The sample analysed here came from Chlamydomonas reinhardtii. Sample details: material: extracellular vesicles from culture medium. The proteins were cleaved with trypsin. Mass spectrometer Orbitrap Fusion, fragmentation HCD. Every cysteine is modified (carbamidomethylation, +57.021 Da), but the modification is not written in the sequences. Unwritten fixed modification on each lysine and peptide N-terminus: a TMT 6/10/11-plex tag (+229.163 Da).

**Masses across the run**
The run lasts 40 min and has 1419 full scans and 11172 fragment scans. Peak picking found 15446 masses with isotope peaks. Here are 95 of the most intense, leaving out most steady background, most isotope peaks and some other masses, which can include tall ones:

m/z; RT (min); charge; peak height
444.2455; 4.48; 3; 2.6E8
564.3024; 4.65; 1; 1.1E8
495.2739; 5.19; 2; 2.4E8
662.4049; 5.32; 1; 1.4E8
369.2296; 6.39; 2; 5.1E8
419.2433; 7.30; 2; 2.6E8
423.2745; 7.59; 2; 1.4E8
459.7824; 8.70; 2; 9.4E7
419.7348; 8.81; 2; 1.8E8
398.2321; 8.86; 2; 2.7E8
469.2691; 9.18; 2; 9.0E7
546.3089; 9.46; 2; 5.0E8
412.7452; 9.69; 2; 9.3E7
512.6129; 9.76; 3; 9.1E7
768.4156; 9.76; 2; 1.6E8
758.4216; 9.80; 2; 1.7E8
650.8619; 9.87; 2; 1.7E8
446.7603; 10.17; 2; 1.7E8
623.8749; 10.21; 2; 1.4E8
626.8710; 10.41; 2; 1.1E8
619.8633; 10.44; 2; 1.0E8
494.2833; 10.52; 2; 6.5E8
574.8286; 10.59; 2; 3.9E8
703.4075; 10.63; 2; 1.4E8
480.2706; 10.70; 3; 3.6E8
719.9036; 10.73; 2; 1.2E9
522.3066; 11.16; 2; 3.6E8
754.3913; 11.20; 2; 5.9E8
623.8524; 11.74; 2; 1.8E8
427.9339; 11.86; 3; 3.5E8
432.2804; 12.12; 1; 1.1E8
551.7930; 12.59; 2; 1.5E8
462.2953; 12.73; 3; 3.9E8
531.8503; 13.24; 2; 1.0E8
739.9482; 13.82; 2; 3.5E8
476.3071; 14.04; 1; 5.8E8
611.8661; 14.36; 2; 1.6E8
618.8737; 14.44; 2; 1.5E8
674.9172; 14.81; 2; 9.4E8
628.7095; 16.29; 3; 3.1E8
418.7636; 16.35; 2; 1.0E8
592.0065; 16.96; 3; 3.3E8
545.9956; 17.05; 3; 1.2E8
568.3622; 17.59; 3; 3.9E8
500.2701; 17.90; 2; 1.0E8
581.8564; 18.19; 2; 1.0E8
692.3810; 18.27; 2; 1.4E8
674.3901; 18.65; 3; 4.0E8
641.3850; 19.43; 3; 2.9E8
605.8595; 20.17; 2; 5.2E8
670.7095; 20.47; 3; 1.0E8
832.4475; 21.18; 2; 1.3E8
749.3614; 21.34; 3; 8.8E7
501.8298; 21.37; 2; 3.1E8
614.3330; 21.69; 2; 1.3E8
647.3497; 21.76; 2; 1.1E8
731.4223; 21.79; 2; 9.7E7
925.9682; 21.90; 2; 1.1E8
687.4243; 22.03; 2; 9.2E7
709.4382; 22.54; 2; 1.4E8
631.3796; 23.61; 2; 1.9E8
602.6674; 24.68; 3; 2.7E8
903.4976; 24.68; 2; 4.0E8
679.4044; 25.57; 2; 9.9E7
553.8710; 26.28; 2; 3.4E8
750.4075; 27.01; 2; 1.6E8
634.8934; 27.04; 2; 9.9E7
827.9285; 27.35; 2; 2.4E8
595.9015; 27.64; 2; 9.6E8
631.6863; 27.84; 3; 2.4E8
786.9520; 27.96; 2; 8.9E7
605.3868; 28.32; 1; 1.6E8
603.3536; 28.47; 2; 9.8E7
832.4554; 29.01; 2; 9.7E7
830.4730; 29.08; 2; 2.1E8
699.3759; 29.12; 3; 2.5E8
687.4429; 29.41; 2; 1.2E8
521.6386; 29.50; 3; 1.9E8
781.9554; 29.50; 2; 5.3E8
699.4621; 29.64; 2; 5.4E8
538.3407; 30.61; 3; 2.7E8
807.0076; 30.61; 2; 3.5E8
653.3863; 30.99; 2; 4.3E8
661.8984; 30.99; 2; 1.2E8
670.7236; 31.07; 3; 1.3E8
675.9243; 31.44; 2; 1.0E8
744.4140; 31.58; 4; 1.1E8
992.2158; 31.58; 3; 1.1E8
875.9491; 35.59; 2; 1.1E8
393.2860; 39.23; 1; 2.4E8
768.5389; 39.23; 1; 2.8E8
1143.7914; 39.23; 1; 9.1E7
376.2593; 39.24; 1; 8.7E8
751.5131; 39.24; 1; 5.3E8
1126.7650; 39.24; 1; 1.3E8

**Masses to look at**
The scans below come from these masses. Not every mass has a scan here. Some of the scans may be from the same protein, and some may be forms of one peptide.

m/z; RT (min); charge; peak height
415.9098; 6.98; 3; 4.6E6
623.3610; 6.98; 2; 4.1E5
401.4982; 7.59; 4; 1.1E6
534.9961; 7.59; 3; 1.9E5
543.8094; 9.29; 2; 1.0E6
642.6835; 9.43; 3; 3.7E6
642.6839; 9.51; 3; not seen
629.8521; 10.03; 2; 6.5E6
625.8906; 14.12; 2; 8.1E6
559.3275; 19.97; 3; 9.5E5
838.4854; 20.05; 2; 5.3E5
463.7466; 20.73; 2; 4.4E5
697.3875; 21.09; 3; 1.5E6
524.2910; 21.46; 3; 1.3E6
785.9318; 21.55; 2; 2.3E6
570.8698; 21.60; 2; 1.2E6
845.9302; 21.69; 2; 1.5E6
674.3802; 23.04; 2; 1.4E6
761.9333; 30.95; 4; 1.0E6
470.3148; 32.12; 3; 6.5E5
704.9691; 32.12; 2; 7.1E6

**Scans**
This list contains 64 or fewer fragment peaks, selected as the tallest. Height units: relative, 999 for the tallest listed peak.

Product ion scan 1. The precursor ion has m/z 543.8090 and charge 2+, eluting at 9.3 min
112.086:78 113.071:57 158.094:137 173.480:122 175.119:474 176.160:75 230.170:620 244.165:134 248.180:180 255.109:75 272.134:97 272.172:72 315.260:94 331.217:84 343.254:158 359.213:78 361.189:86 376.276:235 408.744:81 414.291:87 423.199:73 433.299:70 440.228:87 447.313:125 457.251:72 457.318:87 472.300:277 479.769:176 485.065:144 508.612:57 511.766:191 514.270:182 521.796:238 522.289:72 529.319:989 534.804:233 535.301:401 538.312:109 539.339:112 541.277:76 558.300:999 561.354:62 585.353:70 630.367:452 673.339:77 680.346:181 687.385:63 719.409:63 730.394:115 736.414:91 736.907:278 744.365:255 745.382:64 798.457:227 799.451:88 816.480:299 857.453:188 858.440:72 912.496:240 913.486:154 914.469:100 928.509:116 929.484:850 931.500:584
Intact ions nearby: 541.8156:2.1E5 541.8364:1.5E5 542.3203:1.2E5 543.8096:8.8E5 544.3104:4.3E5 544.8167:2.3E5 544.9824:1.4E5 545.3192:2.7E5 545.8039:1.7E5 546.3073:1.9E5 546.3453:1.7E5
Plausible peptides: {"LADTPANR": "99%"}
Annotation: [(112.086, "R-NH3 immonium"), (158.094, "y1-NH3+"), (175.119, "y1+"), (230.170, "cleaved tag"), (272.134, "y2-NH3+"), (315.260, "a1+"), (343.254, "b1+"), (414.291, "b2+"), (440.228, "y4-NH3+"), (457.251, "y4+"), (529.319, "b3+"), (534.804, "precursor-H2O++"), (535.301, "precursor-NH3++"), (541.277, "y5-NH3+"), (558.300, "y5+"), (630.367, "b4+"), (744.365, "y7+"), (798.457, "b6+"), (912.496, "b7+")]

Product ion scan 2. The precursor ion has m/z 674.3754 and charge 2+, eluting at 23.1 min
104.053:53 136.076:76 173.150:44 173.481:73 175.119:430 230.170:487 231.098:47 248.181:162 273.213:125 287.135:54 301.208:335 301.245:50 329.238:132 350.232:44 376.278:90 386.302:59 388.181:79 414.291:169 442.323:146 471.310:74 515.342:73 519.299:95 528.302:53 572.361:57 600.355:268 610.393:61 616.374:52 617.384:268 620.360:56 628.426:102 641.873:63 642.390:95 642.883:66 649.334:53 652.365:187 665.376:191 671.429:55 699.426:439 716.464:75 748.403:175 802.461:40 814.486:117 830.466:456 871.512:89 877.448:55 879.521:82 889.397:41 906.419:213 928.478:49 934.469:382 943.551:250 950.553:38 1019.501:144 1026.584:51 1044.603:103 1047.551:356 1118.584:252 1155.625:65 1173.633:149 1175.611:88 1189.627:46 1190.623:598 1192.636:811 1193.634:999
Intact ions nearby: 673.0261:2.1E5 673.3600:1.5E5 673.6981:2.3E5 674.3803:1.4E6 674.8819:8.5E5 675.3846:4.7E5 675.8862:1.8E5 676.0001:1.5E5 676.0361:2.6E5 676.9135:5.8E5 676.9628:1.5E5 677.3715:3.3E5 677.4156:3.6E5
Plausible peptides: {"AIGEVMLTER": "90%"}
Annotation: [(104.053, "M immonium"), (175.119, "y1+"), (230.170, "cleaved tag"), (231.098, "internal-TE"), (273.213, "a1+"), (287.135, "y2-NH3+"), (301.208, "b1+"), (386.302, "a2+"), (388.181, "y3-NH3+"), (414.291, "b2+"), (471.310, "b3+"), (572.361, "a4+"), (600.355, "b4+"), (649.334, "y5+"), (665.376, "precursor-H2O++"), (671.429, "a5+"), (699.426, "b5+"), (748.403, "y6+"), (830.466, "b6+"), (877.448, "y7+"), (934.469, "y8+"), (943.551, "b7+"), (1026.584, "b8-H2O+"), (1044.603, "b8+"), (1047.551, "y9+"), (1155.625, "b9-H2O+"), (1173.633, "b9+")]

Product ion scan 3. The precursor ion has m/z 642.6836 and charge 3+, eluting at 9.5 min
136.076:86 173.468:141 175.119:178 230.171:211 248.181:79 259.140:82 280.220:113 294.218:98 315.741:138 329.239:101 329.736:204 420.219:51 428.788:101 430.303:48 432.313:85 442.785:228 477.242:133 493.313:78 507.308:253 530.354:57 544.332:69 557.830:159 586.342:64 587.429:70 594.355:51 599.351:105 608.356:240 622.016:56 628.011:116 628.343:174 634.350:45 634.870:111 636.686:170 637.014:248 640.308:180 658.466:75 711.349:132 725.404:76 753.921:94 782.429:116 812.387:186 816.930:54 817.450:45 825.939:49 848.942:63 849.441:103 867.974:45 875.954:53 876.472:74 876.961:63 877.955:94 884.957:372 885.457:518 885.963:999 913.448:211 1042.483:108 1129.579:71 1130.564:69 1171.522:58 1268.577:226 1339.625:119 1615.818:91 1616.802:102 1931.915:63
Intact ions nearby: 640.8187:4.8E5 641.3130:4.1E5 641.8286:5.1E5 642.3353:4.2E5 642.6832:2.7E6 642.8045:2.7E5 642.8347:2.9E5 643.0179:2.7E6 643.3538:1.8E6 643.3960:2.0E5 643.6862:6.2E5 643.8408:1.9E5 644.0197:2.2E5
Plausible peptides: {"KAPEETTAYGGSTR": "99%"}
Annotation: [(136.076, "Y immonium"), (175.119, "y1+"), (230.171, "cleaved tag"), (259.140, "y2-NH3+"), (294.218, "b1++"), (329.736, "b2++"), (420.219, "y4+"), (442.785, "b4++"), (477.242, "y5+"), (507.308, "b5++"), (557.830, "b6++"), (587.429, "b1+"), (599.351, "b7-H2O++"), (608.356, "b7++"), (634.870, "b8-H2O++"), (636.686, "precursor-H2O+++"), (637.014, "precursor-NH3+++"), (640.308, "y6+"), (658.466, "b2+"), (711.349, "y7+"), (725.404, "b9++"), (753.921, "b10++"), (782.429, "b11++"), (812.387, "y8+"), (816.930, "b12-H2O++"), (825.939, "b12++"), (876.472, "b13++"), (913.448, "y9+"), (1042.483, "y10+"), (1171.522, "y11+"), (1268.577, "y12+"), (1339.625, "y13+")]

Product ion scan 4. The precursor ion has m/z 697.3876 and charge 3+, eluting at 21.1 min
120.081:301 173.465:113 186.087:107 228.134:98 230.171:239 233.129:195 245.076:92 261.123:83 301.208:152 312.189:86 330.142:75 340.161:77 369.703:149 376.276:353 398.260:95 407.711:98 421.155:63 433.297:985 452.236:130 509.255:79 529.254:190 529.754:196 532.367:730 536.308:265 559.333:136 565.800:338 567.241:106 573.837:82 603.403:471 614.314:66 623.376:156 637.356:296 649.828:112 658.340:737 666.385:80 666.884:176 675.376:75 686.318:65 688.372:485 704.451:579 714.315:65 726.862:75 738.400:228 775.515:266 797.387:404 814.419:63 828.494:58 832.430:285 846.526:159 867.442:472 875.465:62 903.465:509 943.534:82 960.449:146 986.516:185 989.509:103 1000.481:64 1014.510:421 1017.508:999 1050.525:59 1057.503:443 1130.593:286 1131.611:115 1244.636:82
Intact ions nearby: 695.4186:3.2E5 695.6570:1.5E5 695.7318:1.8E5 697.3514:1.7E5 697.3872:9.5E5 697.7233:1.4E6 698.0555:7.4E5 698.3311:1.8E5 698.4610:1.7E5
Plausible peptides: {"ESLESGANINAATAVGK": "99%"}
Annotation: [(186.087, "internal-AN"), (228.134, "internal-NI"), (230.171, "cleaved tag"), (330.142, "internal-SGAN"), (376.276, "y1+"), (433.297, "y2+"), (532.367, "y3+"), (559.333, "b3+"), (603.403, "y4+"), (688.372, "b4+"), (704.451, "y5+"), (814.419, "b6-H2O+"), (832.430, "b6+"), (846.526, "y7+"), (875.465, "a7+"), (903.465, "b7+"), (943.534, "y8-NH3+"), (989.509, "a8+"), (1000.481, "b8-NH3+"), (1017.508, "b8+"), (1130.593, "b9+"), (1244.636, "b10+")]

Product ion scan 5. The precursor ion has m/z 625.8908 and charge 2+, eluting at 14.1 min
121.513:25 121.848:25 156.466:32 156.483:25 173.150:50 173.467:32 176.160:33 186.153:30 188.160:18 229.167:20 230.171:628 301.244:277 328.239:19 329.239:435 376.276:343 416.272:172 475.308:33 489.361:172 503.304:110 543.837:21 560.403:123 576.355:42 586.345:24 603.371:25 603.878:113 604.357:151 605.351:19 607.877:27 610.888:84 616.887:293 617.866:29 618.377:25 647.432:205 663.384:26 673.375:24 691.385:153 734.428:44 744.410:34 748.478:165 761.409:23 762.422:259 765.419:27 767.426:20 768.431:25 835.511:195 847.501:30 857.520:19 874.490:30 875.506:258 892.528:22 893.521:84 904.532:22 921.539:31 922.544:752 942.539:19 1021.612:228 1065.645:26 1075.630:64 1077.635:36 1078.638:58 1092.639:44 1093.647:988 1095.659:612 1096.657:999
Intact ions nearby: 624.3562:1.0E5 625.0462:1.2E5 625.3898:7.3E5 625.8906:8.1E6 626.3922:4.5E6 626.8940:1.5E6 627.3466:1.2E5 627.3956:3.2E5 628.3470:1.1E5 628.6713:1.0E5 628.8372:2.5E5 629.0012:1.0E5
Plausible peptides: {"VSSTSALK": "99%"}
Annotation: [(230.171, "cleaved tag"), (301.244, "a1+"), (329.239, "b1+"), (376.276, "y1+"), (416.272, "b2+"), (475.308, "a3+"), (489.361, "y2+"), (503.304, "b3+"), (560.403, "y3+"), (576.355, "a4+"), (586.345, "b4-H2O+"), (604.357, "b4+"), (616.887, "precursor-H2O++"), (647.432, "y4+"), (673.375, "b5-H2O+"), (691.385, "b5+"), (734.428, "a6+"), (744.410, "b6-H2O+"), (748.478, "y5+"), (762.422, "b6+"), (835.511, "y6+"), (875.506, "b7+"), (904.532, "y7-H2O+"), (922.544, "y7+")]

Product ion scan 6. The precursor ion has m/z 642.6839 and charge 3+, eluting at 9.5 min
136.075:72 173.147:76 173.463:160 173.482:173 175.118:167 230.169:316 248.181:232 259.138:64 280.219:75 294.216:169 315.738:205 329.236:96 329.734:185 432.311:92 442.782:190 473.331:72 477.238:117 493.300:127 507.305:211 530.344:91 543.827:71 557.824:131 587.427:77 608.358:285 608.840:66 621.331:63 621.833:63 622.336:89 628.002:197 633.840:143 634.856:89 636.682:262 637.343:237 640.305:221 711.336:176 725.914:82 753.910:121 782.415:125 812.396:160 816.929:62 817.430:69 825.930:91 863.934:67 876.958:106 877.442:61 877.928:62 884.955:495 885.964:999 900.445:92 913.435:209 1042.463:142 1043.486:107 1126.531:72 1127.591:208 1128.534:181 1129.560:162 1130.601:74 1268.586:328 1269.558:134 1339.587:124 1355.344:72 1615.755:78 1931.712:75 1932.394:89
The same precursor as scan 3 and at about the same time. Shared peaks include scan 3's y1+, y5+, y6+, y7+, y8+, y9+, y10+ and y12+.
Plausible peptides: {"KAPEETTAYGGSTR": "99%"}
Annotation: [(136.075, "Y immonium"), (175.118, "y1+"), (230.169, "cleaved tag"), (259.138, "y2-NH3+"), (294.216, "b1++"), (329.734, "b2++"), (442.782, "b4++"), (477.238, "y5+"), (507.305, "b5++"), (557.824, "b6++"), (587.427, "b1+"), (608.358, "b7++"), (634.856, "b8-H2O++"), (636.682, "precursor-H2O+++"), (640.305, "y6+"), (711.336, "y7+"), (753.910, "b10++"), (782.415, "b11++"), (812.396, "y8+"), (816.929, "b12-H2O++"), (817.430, "b12-NH3++"), (825.930, "b12++"), (913.435, "y9+"), (1042.463, "y10+"), (1268.586, "y12+"), (1339.587, "y13+")]

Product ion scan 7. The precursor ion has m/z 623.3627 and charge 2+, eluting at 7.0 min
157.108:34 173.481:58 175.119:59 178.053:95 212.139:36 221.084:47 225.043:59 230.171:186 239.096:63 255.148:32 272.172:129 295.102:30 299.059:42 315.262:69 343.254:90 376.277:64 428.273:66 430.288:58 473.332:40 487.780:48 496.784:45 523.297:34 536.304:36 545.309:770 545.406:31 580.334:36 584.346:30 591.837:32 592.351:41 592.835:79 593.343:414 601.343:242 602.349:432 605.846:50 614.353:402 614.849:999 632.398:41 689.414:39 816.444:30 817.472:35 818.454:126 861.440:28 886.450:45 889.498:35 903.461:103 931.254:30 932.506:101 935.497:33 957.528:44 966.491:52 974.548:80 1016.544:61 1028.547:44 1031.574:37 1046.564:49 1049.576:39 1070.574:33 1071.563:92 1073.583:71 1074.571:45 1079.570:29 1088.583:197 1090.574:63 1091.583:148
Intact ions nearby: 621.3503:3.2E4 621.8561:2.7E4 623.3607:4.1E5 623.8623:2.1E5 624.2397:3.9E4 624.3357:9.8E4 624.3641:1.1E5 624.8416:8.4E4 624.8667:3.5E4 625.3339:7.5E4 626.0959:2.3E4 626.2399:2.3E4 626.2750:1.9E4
Plausible peptides: {"LSGTTERPR": "95%"}
Annotation: [(157.108, "y1-H2O+"), (175.119, "y1+"), (230.171, "cleaved tag"), (255.148, "y2-NH3+"), (272.172, "y2+"), (315.262, "a1+"), (343.254, "b1+"), (428.273, "y3+"), (430.288, "b2+"), (487.780, "b7++"), (536.304, "b8++"), (614.353, "precursor-H2O++"), (614.849, "precursor-NH3++"), (689.414, "b5+"), (816.444, "y7+"), (818.454, "b6+"), (886.450, "y8-NH3+"), (903.461, "y8+"), (957.528, "b7-NH3+"), (974.548, "b7+")]

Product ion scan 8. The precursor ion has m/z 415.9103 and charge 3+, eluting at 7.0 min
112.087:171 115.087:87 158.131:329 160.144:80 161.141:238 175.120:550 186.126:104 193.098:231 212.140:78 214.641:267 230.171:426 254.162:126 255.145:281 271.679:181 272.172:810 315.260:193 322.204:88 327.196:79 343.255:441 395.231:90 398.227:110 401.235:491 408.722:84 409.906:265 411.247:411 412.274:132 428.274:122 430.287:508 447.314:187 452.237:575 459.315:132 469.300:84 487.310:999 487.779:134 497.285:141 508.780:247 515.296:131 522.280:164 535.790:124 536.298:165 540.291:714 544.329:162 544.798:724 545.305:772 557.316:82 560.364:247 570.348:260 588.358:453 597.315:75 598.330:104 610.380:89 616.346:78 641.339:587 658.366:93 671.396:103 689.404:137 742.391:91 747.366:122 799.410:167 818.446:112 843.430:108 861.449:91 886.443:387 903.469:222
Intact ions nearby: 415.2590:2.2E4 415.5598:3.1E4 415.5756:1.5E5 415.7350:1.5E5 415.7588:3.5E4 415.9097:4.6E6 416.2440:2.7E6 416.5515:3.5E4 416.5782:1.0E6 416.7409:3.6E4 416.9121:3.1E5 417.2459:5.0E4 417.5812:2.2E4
Same neutral mass as scan 7, at another charge and at about the same time. Recurring here: that scan's b2+, b5+, b6+, b7++, y1+, y2+, y3+ and y8+.
Plausible peptides: {"LSGTTERPR": "99%"}
Annotation: [(112.087, "R-NH3 immonium"), (175.120, "y1+"), (214.641, "y3++"), (230.171, "cleaved tag"), (254.162, "y2-H2O+"), (255.145, "y2-NH3+"), (272.172, "y2+"), (315.260, "a1+"), (343.255, "b1+"), (408.722, "y7++"), (409.906, "precursor-H2O+++"), (411.247, "y3-NH3+"), (412.274, "b2-H2O+"), (428.274, "y3+"), (430.287, "b2+"), (452.237, "y8++"), (459.315, "a3+"), (469.300, "b3-H2O+"), (487.310, "b3+"), (487.779, "b7++"), (540.291, "y4-NH3+"), (557.316, "y4+"), (560.364, "a4+"), (570.348, "b4-H2O+"), (588.358, "b4+"), (641.339, "y5-NH3+"), (658.366, "y5+"), (671.396, "b5-H2O+"), (689.404, "b5+"), (742.391, "y6-NH3+"), (799.410, "y7-NH3+"), (818.446, "b6+"), (886.443, "y8-NH3+"), (903.469, "y8+")]

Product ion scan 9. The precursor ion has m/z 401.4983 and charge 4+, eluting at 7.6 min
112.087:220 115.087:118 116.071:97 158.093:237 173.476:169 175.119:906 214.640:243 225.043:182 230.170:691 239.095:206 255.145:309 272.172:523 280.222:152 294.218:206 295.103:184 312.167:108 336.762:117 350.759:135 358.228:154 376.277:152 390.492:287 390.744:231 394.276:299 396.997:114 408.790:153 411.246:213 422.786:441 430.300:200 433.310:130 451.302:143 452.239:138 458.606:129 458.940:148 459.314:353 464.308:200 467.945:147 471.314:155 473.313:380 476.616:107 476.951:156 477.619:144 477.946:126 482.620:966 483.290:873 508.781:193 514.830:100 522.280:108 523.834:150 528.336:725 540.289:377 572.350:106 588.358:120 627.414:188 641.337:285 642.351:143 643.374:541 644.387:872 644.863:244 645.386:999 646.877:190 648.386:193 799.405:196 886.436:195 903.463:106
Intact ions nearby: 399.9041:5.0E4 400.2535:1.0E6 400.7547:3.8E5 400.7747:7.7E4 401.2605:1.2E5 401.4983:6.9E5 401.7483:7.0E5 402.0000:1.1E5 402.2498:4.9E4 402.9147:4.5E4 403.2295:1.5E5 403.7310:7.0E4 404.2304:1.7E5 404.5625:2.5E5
Compared with scan 7, this peptide measures about 357.25 Da heavier. Recurring here: that scan's y1+, y2+ and y8+.
Plausible peptides: {"KLSGTTERPR": "99%"}
Annotation: [(112.087, "R-NH3 immonium"), (158.093, "y1-NH3+"), (175.119, "y1+"), (214.640, "y3++"), (230.170, "cleaved tag"), (255.145, "y2-NH3+"), (272.172, "y2+"), (294.218, "b1++"), (350.759, "b2++"), (394.276, "b3++"), (396.997, "precursor-H2O++++"), (411.246, "y3-NH3+"), (422.786, "b4++"), (452.239, "y8++"), (464.308, "b5-H2O++"), (473.313, "b5++"), (508.781, "y9++"), (514.830, "b6-H2O++"), (523.834, "b6++"), (540.289, "y4-NH3+"), (588.358, "b7++"), (641.337, "y5-NH3+"), (799.405, "y7-NH3+"), (886.436, "y8-NH3+"), (903.463, "y8+")]

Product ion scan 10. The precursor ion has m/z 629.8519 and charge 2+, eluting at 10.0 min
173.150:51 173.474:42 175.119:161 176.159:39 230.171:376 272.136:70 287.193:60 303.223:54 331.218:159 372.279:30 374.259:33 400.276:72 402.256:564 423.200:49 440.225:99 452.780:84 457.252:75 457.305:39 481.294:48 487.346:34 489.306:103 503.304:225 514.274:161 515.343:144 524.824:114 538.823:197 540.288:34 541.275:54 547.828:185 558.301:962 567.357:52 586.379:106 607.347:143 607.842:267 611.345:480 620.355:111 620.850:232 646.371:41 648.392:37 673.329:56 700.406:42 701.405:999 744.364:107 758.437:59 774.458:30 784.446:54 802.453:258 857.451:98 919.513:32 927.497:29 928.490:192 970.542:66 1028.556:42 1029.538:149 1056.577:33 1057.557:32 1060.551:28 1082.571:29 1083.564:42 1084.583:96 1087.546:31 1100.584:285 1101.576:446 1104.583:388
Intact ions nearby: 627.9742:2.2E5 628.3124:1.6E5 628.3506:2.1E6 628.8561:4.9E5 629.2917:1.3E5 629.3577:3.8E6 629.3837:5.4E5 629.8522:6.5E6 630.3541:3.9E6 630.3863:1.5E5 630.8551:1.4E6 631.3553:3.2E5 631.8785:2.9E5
Against scan 1, the neutral mass is about 172.09 Da heavier. Shared peaks include scan 1's y1+, y4+, y5+ and y7+. Shifted by that mass: that scan's b1+ to 515.343 (b3+ here), b2+ to 586.379 (b4+ here), b3+ to 701.405 (b5+ here), b4+ to 802.453 (b6+ here), b6+ to 970.542 (b8+ here).
Plausible peptides: {"TALADTPANR": "99%"}
Annotation: [(175.119, "y1+"), (230.171, "cleaved tag"), (272.136, "y2-NH3+"), (303.223, "a1+"), (331.218, "b1+"), (374.259, "a2+"), (402.256, "b2+"), (440.225, "y4-NH3+"), (457.252, "y4+"), (487.346, "a3+"), (515.343, "b3+"), (540.288, "y5-H2O+"), (541.275, "y5-NH3+"), (558.301, "y5+"), (586.379, "b4+"), (620.850, "precursor-H2O++"), (673.329, "y6+"), (701.405, "b5+"), (744.364, "y7+"), (774.458, "a6+"), (784.446, "b6-H2O+"), (802.453, "b6+"), (857.451, "y8+"), (928.490, "y9+"), (970.542, "b8+"), (1084.583, "b9+")]

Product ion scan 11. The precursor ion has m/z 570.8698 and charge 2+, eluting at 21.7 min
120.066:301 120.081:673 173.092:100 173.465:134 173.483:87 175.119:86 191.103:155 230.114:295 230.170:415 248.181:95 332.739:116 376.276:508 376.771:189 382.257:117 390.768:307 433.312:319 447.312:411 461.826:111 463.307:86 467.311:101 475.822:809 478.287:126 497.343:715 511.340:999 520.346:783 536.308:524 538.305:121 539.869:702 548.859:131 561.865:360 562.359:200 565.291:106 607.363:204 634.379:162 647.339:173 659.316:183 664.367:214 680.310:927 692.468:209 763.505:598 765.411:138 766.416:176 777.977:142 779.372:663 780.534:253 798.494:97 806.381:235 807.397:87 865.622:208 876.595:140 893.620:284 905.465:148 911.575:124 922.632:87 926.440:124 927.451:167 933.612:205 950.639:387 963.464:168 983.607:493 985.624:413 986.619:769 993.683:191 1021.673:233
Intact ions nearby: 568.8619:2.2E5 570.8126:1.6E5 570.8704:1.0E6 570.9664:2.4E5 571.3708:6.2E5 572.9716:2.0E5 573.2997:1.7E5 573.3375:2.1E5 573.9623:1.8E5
Plausible peptides: {"IRPIALGAT": "95%"}
Annotation: [(120.066, "y1+"), (173.092, "y2-H2O+"), (191.103, "y2+"), (230.114, "y3-H2O+"), (230.170, "cleaved tag"), (382.257, "b5-NH3++"), (390.768, "b5++"), (447.312, "b6++"), (467.311, "b7-NH3++"), (475.822, "b7++"), (511.340, "b8++"), (561.865, "precursor-H2O++"), (562.359, "precursor-NH3++"), (692.468, "b4-NH3+"), (763.505, "b5-NH3+"), (780.534, "b5+"), (798.494, "y8+"), (865.622, "a6+"), (876.595, "b6-NH3+"), (893.620, "b6+"), (933.612, "b7-NH3+"), (950.639, "b7+"), (993.683, "a8+"), (1021.673, "b8+")]

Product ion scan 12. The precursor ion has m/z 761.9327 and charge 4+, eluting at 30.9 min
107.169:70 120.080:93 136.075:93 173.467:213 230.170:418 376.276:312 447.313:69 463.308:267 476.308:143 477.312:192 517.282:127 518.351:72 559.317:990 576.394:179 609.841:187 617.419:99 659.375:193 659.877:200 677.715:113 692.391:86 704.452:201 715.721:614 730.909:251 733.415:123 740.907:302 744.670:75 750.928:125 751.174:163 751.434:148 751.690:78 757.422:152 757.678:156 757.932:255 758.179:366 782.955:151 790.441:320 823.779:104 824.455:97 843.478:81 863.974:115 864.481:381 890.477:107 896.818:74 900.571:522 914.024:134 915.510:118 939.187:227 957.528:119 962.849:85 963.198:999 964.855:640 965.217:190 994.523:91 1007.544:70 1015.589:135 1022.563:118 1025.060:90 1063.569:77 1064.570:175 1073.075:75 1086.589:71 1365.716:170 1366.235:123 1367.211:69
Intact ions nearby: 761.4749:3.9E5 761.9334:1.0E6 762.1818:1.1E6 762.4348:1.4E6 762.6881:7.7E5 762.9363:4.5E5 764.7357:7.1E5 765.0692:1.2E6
Plausible peptides: {"ASEKQDTVYVFFRDPVQISK": "99%"}
Annotation: [(120.080, "F immonium"), (136.075, "Y immonium"), (230.170, "cleaved tag"), (376.276, "y1+"), (463.308, "y2+"), (517.282, "b3+"), (559.317, "b6++"), (576.394, "y3+"), (609.841, "b7++"), (659.375, "b8++"), (659.877, "b8++ isotope"), (704.452, "y4+"), (715.721, "b14+++"), (733.415, "y10++"), (740.907, "b9++"), (757.422, "precursor-H2O++++"), (757.678, "precursor-NH3++++"), (757.932, "precursor-NH3++++ isotope"), (758.179, "precursor-NH3++++ 2nd isotope"), (782.955, "y11++"), (790.441, "b10++"), (823.779, "b17+++"), (843.478, "y17+++"), (863.974, "b11++"), (864.481, "y12++"), (890.477, "b19+++"), (900.571, "y6+"), (914.024, "y13++"), (915.510, "y19+++"), (1015.589, "y7+"), (1064.570, "b14-NH3++"), (1073.075, "b14++")]

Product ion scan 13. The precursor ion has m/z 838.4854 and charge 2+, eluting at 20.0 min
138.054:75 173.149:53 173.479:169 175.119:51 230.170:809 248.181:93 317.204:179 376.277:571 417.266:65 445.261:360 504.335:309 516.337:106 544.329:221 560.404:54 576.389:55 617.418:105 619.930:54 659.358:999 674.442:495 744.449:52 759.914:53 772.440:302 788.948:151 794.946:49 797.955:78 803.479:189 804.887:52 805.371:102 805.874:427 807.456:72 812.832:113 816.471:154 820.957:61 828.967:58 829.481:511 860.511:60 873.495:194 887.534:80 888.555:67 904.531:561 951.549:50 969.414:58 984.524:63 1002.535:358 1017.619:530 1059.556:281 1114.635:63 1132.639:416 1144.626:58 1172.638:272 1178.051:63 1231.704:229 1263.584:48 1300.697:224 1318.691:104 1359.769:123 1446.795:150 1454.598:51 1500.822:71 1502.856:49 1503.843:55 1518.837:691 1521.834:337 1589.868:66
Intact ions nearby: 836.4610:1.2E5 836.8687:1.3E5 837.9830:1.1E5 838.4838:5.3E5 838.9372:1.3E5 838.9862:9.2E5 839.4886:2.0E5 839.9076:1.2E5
Plausible peptides: {"SQVDITEGIQK": "99%"}
Annotation: [(230.170, "cleaved tag"), (317.204, "b1+"), (376.277, "y1+"), (417.266, "a2+"), (445.261, "b2+"), (504.335, "y2+"), (516.337, "a3+"), (544.329, "b3+"), (617.418, "y3+"), (659.358, "b4+"), (674.442, "y4+"), (744.449, "a5+"), (772.440, "b5+"), (803.479, "y5+"), (829.481, "precursor-H2O++"), (873.495, "b6+"), (904.531, "y6+"), (984.524, "b7-H2O+"), (1002.535, "b7+"), (1017.619, "y7+"), (1059.556, "b8+"), (1114.635, "y8-H2O+"), (1132.639, "y8+"), (1172.638, "b9+"), (1231.704, "y9+"), (1300.697, "b10+"), (1359.769, "y10+")]

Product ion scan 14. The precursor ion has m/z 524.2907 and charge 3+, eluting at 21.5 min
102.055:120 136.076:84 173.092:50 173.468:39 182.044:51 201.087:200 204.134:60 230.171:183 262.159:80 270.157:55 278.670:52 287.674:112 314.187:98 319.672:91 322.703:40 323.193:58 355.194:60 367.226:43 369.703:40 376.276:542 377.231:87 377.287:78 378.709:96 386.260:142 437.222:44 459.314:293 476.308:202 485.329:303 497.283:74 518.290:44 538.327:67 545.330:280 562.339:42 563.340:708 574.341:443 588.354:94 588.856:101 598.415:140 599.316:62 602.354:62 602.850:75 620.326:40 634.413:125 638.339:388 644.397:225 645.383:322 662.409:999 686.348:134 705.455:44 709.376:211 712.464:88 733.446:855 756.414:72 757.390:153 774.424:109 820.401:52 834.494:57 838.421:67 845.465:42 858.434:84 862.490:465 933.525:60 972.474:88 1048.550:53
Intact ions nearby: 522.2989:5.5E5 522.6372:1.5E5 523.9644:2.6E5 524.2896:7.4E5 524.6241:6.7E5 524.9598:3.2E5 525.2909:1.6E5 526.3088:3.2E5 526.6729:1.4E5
Plausible peptides: {"FVSVAEADM[Oxidation]K": "99%"}
Annotation: [(102.055, "E immonium"), (173.092, "internal-AE-CO"), (201.087, "internal-AE"), (230.171, "cleaved tag"), (262.159, "y2++"), (287.674, "y3-CH4SO++"), (319.672, "y3++"), (323.193, "y4-CH4SO++"), (355.194, "y4++"), (376.276, "y1+"), (459.314, "y2-CH4SO+"), (476.308, "b2+"), (518.290, "precursor-H2O+++"), (545.330, "b3-H2O+"), (563.340, "b3+"), (574.341, "y3-CH4SO+"), (620.326, "y3-H2O+"), (634.413, "a4+"), (638.339, "y3+"), (644.397, "b4-H2O+"), (662.409, "b4+"), (705.455, "a5+"), (709.376, "y4+"), (733.446, "b5+"), (774.424, "y5-CH4SO+"), (820.401, "y5-H2O+"), (834.494, "a6+"), (838.421, "y5+"), (862.490, "b6+"), (933.525, "b7+"), (1048.550, "b8+")]

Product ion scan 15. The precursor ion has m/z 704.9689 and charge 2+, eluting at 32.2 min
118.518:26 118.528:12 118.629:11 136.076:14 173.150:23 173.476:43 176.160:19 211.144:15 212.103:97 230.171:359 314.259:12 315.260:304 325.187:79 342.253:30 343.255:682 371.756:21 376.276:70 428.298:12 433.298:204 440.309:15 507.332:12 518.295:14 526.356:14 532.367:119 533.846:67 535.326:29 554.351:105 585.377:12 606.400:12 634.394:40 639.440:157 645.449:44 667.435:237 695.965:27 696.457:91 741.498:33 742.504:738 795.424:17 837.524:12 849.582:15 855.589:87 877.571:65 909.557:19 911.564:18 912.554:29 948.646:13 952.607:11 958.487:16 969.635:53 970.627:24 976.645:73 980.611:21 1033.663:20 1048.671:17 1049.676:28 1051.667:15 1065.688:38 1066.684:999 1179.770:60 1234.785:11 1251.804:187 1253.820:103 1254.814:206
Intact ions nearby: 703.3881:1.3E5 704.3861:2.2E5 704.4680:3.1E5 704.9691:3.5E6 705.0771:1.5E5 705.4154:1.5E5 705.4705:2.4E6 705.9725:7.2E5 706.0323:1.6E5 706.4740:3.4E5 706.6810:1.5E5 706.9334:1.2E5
Plausible peptides: {"LPNLPLVGK": "99%"}
Annotation: [(211.144, "internal-LP"), (212.103, "internal-PN"), (230.171, "cleaved tag"), (315.260, "a1+"), (325.187, "internal-PNL"), (343.255, "b1+"), (371.756, "y5++"), (376.276, "y1+"), (428.298, "y6++"), (433.298, "y2+"), (440.309, "b2+"), (526.356, "a3+"), (532.367, "y3+"), (533.846, "y8++"), (535.326, "internal-PNLPL"), (554.351, "b3+"), (634.394, "internal-PNLPLV"), (639.440, "a4+"), (645.449, "y4+"), (667.435, "b4+"), (695.965, "precursor-H2O++"), (696.457, "precursor-NH3++"), (742.504, "y5+"), (849.582, "a6+"), (855.589, "y6+"), (877.571, "b6+"), (948.646, "a7+"), (952.607, "y7-NH3+"), (969.635, "y7+"), (976.645, "b7+"), (1033.663, "b8+"), (1066.684, "y8+")]

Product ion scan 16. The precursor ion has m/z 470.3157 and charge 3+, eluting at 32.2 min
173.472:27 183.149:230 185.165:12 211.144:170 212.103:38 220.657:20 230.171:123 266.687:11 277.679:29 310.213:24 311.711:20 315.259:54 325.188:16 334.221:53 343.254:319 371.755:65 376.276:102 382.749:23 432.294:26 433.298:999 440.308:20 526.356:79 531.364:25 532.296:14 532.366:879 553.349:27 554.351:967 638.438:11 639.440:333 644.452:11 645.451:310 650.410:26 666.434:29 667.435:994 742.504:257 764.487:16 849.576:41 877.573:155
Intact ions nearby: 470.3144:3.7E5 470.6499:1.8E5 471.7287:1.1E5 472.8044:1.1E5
The same neutral mass as scan 15, in a different charge state and at about the same time. The peaks in common include that scan's b4+, b6+, y1+, y2+, y3+, y4+, y5+ and y5++.
Plausible peptides: {"LPNLPLVGK": "99%"}
Annotation: [(183.149, "internal-LP-CO"), (211.144, "internal-LP"), (212.103, "internal-PN"), (230.171, "cleaved tag"), (266.687, "y3++"), (310.213, "internal-PLV"), (315.259, "a1+"), (325.188, "internal-PNL"), (343.254, "b1+"), (371.755, "y5++"), (376.276, "y1+"), (433.298, "y2+"), (440.308, "b2+"), (526.356, "a3+"), (532.366, "y3+"), (554.351, "b3+"), (639.440, "a4+"), (645.451, "y4+"), (650.410, "b4-NH3+"), (667.435, "b4+"), (742.504, "y5+"), (764.487, "b5+"), (849.576, "a6+"), (877.573, "b6+")]

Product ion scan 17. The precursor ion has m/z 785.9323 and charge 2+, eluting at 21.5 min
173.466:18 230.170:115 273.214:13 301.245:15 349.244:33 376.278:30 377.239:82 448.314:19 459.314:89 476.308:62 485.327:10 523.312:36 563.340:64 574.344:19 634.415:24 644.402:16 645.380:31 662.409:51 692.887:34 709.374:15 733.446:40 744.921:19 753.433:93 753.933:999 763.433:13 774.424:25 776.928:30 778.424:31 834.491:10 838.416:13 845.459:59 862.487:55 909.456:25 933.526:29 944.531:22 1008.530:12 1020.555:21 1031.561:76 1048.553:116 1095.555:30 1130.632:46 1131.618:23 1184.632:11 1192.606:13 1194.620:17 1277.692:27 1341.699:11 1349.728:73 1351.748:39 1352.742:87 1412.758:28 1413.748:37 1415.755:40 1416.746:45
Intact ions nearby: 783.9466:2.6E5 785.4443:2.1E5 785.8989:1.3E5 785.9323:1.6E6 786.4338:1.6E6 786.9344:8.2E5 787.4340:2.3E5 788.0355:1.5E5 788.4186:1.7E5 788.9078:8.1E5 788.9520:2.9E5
Same neutral mass as scan 14, in a different charge state and at about the same time. Shared peaks include scan 14's b4+, b5+, b6+, b7+, b8+, y1+, y4+ and y5+.
Plausible peptides: {"FVSVAEADM[Oxidation]K": "99%"}
Annotation: [(230.170, "cleaved tag"), (349.244, "a1+"), (376.278, "y1+"), (377.239, "b1+"), (448.314, "a2+"), (459.314, "y2-CH4SO+"), (476.308, "b2+"), (523.312, "y2+"), (563.340, "b3+"), (574.344, "y3-CH4SO+"), (634.415, "a4+"), (644.402, "b4-H2O+"), (645.380, "y4-CH4SO+"), (662.409, "b4+"), (709.374, "y4+"), (733.446, "b5+"), (753.933, "precursor-CH4SO++"), (774.424, "y5-CH4SO+"), (776.928, "precursor-H2O++"), (834.491, "a6+"), (838.416, "y5+"), (845.459, "y6-CH4SO+"), (862.487, "b6+"), (909.456, "y6+"), (933.526, "b7+"), (944.531, "y7-CH4SO+"), (1008.530, "y7+"), (1020.555, "a8+"), (1031.561, "y8-CH4SO+"), (1048.553, "b8+"), (1095.555, "y8+"), (1130.632, "y9-CH4SO+"), (1194.620, "y9+")]

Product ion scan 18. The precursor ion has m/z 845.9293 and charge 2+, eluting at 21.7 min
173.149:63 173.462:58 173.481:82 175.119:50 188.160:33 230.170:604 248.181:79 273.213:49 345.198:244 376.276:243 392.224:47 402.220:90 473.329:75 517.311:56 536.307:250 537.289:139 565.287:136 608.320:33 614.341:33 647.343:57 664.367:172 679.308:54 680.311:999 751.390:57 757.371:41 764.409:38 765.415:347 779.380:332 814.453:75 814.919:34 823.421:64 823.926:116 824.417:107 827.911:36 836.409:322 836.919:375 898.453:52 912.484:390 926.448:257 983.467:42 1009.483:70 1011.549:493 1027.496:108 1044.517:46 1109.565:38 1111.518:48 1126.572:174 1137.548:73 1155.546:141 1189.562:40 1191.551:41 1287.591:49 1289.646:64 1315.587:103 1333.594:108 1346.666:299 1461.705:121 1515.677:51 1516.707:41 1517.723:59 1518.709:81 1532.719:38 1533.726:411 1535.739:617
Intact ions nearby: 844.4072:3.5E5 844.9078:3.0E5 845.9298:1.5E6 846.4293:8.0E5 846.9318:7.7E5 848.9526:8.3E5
Plausible peptides: {"DGYDVFTQCK": "99%"}
Annotation: [(230.170, "cleaved tag"), (345.198, "b1+"), (376.276, "y1+"), (402.220, "b2+"), (536.307, "y2+"), (537.289, "a3+"), (565.287, "b3+"), (647.343, "y3-NH3+"), (664.367, "y3+"), (680.311, "b4+"), (751.390, "a5+"), (765.415, "y4+"), (779.380, "b5+"), (836.919, "precursor-H2O++"), (898.453, "a6+"), (912.484, "y5+"), (926.448, "b6+"), (1009.483, "b7-H2O+"), (1011.549, "y6+"), (1027.496, "b7+"), (1126.572, "y7+"), (1137.548, "b8-H2O+"), (1155.546, "b8+"), (1287.591, "a9+"), (1289.646, "y8+"), (1315.587, "b9+"), (1346.666, "y9+")]

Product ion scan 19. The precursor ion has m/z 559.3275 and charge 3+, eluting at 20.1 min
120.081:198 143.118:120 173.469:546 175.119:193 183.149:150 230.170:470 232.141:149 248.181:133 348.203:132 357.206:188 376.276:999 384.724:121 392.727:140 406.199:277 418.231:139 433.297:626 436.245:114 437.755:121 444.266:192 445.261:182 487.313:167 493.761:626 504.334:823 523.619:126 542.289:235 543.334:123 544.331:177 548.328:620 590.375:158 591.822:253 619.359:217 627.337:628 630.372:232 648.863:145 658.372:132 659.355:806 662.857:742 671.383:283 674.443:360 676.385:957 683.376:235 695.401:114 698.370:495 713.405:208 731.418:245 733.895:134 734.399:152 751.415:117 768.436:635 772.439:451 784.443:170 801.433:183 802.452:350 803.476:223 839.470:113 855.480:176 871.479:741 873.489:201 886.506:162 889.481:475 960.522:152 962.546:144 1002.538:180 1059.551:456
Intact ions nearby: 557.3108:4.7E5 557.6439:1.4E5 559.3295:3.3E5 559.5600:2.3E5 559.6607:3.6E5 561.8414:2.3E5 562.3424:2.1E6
Same neutral mass as scan 13, in a different charge state and at about the same time. The peaks in common include scan 13's b5+, b6+, b7+, b8+, y1+, y2+, y4+ and y5+.
Plausible peptides: {"SQVDITEGIQK": "99%"}
Annotation: [(230.170, "cleaved tag"), (376.276, "y1+"), (445.261, "b2+"), (487.313, "y2-NH3+"), (504.334, "y2+"), (544.331, "b3+"), (659.355, "b4+"), (671.383, "y10-H2O++"), (674.443, "y4+"), (772.439, "b5+"), (803.476, "y5+"), (855.480, "b6-H2O+"), (873.489, "b6+"), (1002.538, "b7+"), (1059.551, "b8+")]

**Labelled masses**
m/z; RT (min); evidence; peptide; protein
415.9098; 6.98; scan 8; LSGTTERPR; Large ribosomal subunit protein uL18c (A8HNJ8)
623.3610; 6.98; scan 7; LSGTTERPR; Large ribosomal subunit protein uL18c (A8HNJ8)
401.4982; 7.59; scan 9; KLSGTTERPR; Large ribosomal subunit protein uL18c (A8HNJ8)
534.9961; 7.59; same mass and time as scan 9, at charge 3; KLSGTTERPR; Large ribosomal subunit protein uL18c (A8HNJ8)
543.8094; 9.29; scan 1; LADTPANR; Uncharacterized protein (A8J538)
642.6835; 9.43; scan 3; KAPEETTAYGGSTR; 5'-nucleotidase (A0A2K3DXP6)
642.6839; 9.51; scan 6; KAPEETTAYGGSTR; 5'-nucleotidase (A0A2K3DXP6)
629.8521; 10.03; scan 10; TALADTPANR; Uncharacterized protein (A8J538)
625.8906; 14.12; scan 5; VSSTSALK; Uncharacterized protein (A8I9I9)
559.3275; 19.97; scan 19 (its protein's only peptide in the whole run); SQVDITEGIQK; 60S ribosomal export protein NMD3 (A0A2K3CWM0) (rests on one peptide)
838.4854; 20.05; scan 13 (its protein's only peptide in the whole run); SQVDITEGIQK; 60S ribosomal export protein NMD3 (A0A2K3CWM0) (rests on one peptide)
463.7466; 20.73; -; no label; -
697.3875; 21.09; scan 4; ESLESGANINAATAVGK; Large ribosomal subunit protein uL18c (A8HNJ8)
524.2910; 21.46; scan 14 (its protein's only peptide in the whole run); FVSVAEADM[Oxidation]K; Nucleolar protein 56 (A0A2K3D4E7) (rests on one peptide)
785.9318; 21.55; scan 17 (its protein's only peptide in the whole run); FVSVAEADM[Oxidation]K; Nucleolar protein 56 (A0A2K3D4E7) (rests on one peptide)
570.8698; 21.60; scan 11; IRPIALGAT; Uncharacterized protein (A0A2K3CPG2)
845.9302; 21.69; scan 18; DGYDVFTQCK; 5'-nucleotidase (A0A2K3DXP6)
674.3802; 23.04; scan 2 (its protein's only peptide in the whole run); AIGEVMLTER; Uncharacterized protein (A0A2K3CQJ3) (rests on one peptide)
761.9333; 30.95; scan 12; ASEKQDTVYVFFRDPVQISK; Uncharacterized protein (A0A2K3CPG2)
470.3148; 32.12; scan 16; LPNLPLVGK; Uncharacterized protein (A8I9I9)
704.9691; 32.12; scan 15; LPNLPLVGK; Uncharacterized protein (A8I9I9)

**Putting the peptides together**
- Scans 1 and 10: 2 peptides of Uncharacterized protein (CHLRE_09g417200v5, A8J538). These scans cover residues 32-41 of its 420 residues.
- Scans 3, 6 and 18: 2 peptides of 5'-nucleotidase (CHLRE_03g180450v5, A0A2K3DXP6). These scans cover residues 66-79 and 518-527 of its 634 residues.
- Scans 4, 7, 8 and 9: 3 peptides of Large ribosomal subunit protein uL18c (CHLRE_01g052100v5, A8HNJ8). These scans cover residues 44-53 and 88-104 of its 145 residues.
- Scans 5, 15 and 16: 2 peptides of Uncharacterized protein (CHLRE_02g093650v5, A8I9I9). These scans cover residues 28-35 and 113-121 of its 145 residues.
- Scans 11 and 12: 2 peptides of Uncharacterized protein (CHLRE_17g708750v5, A0A2K3CPG2). These scans cover residues 161-180 and 253-261 of its 314 residues.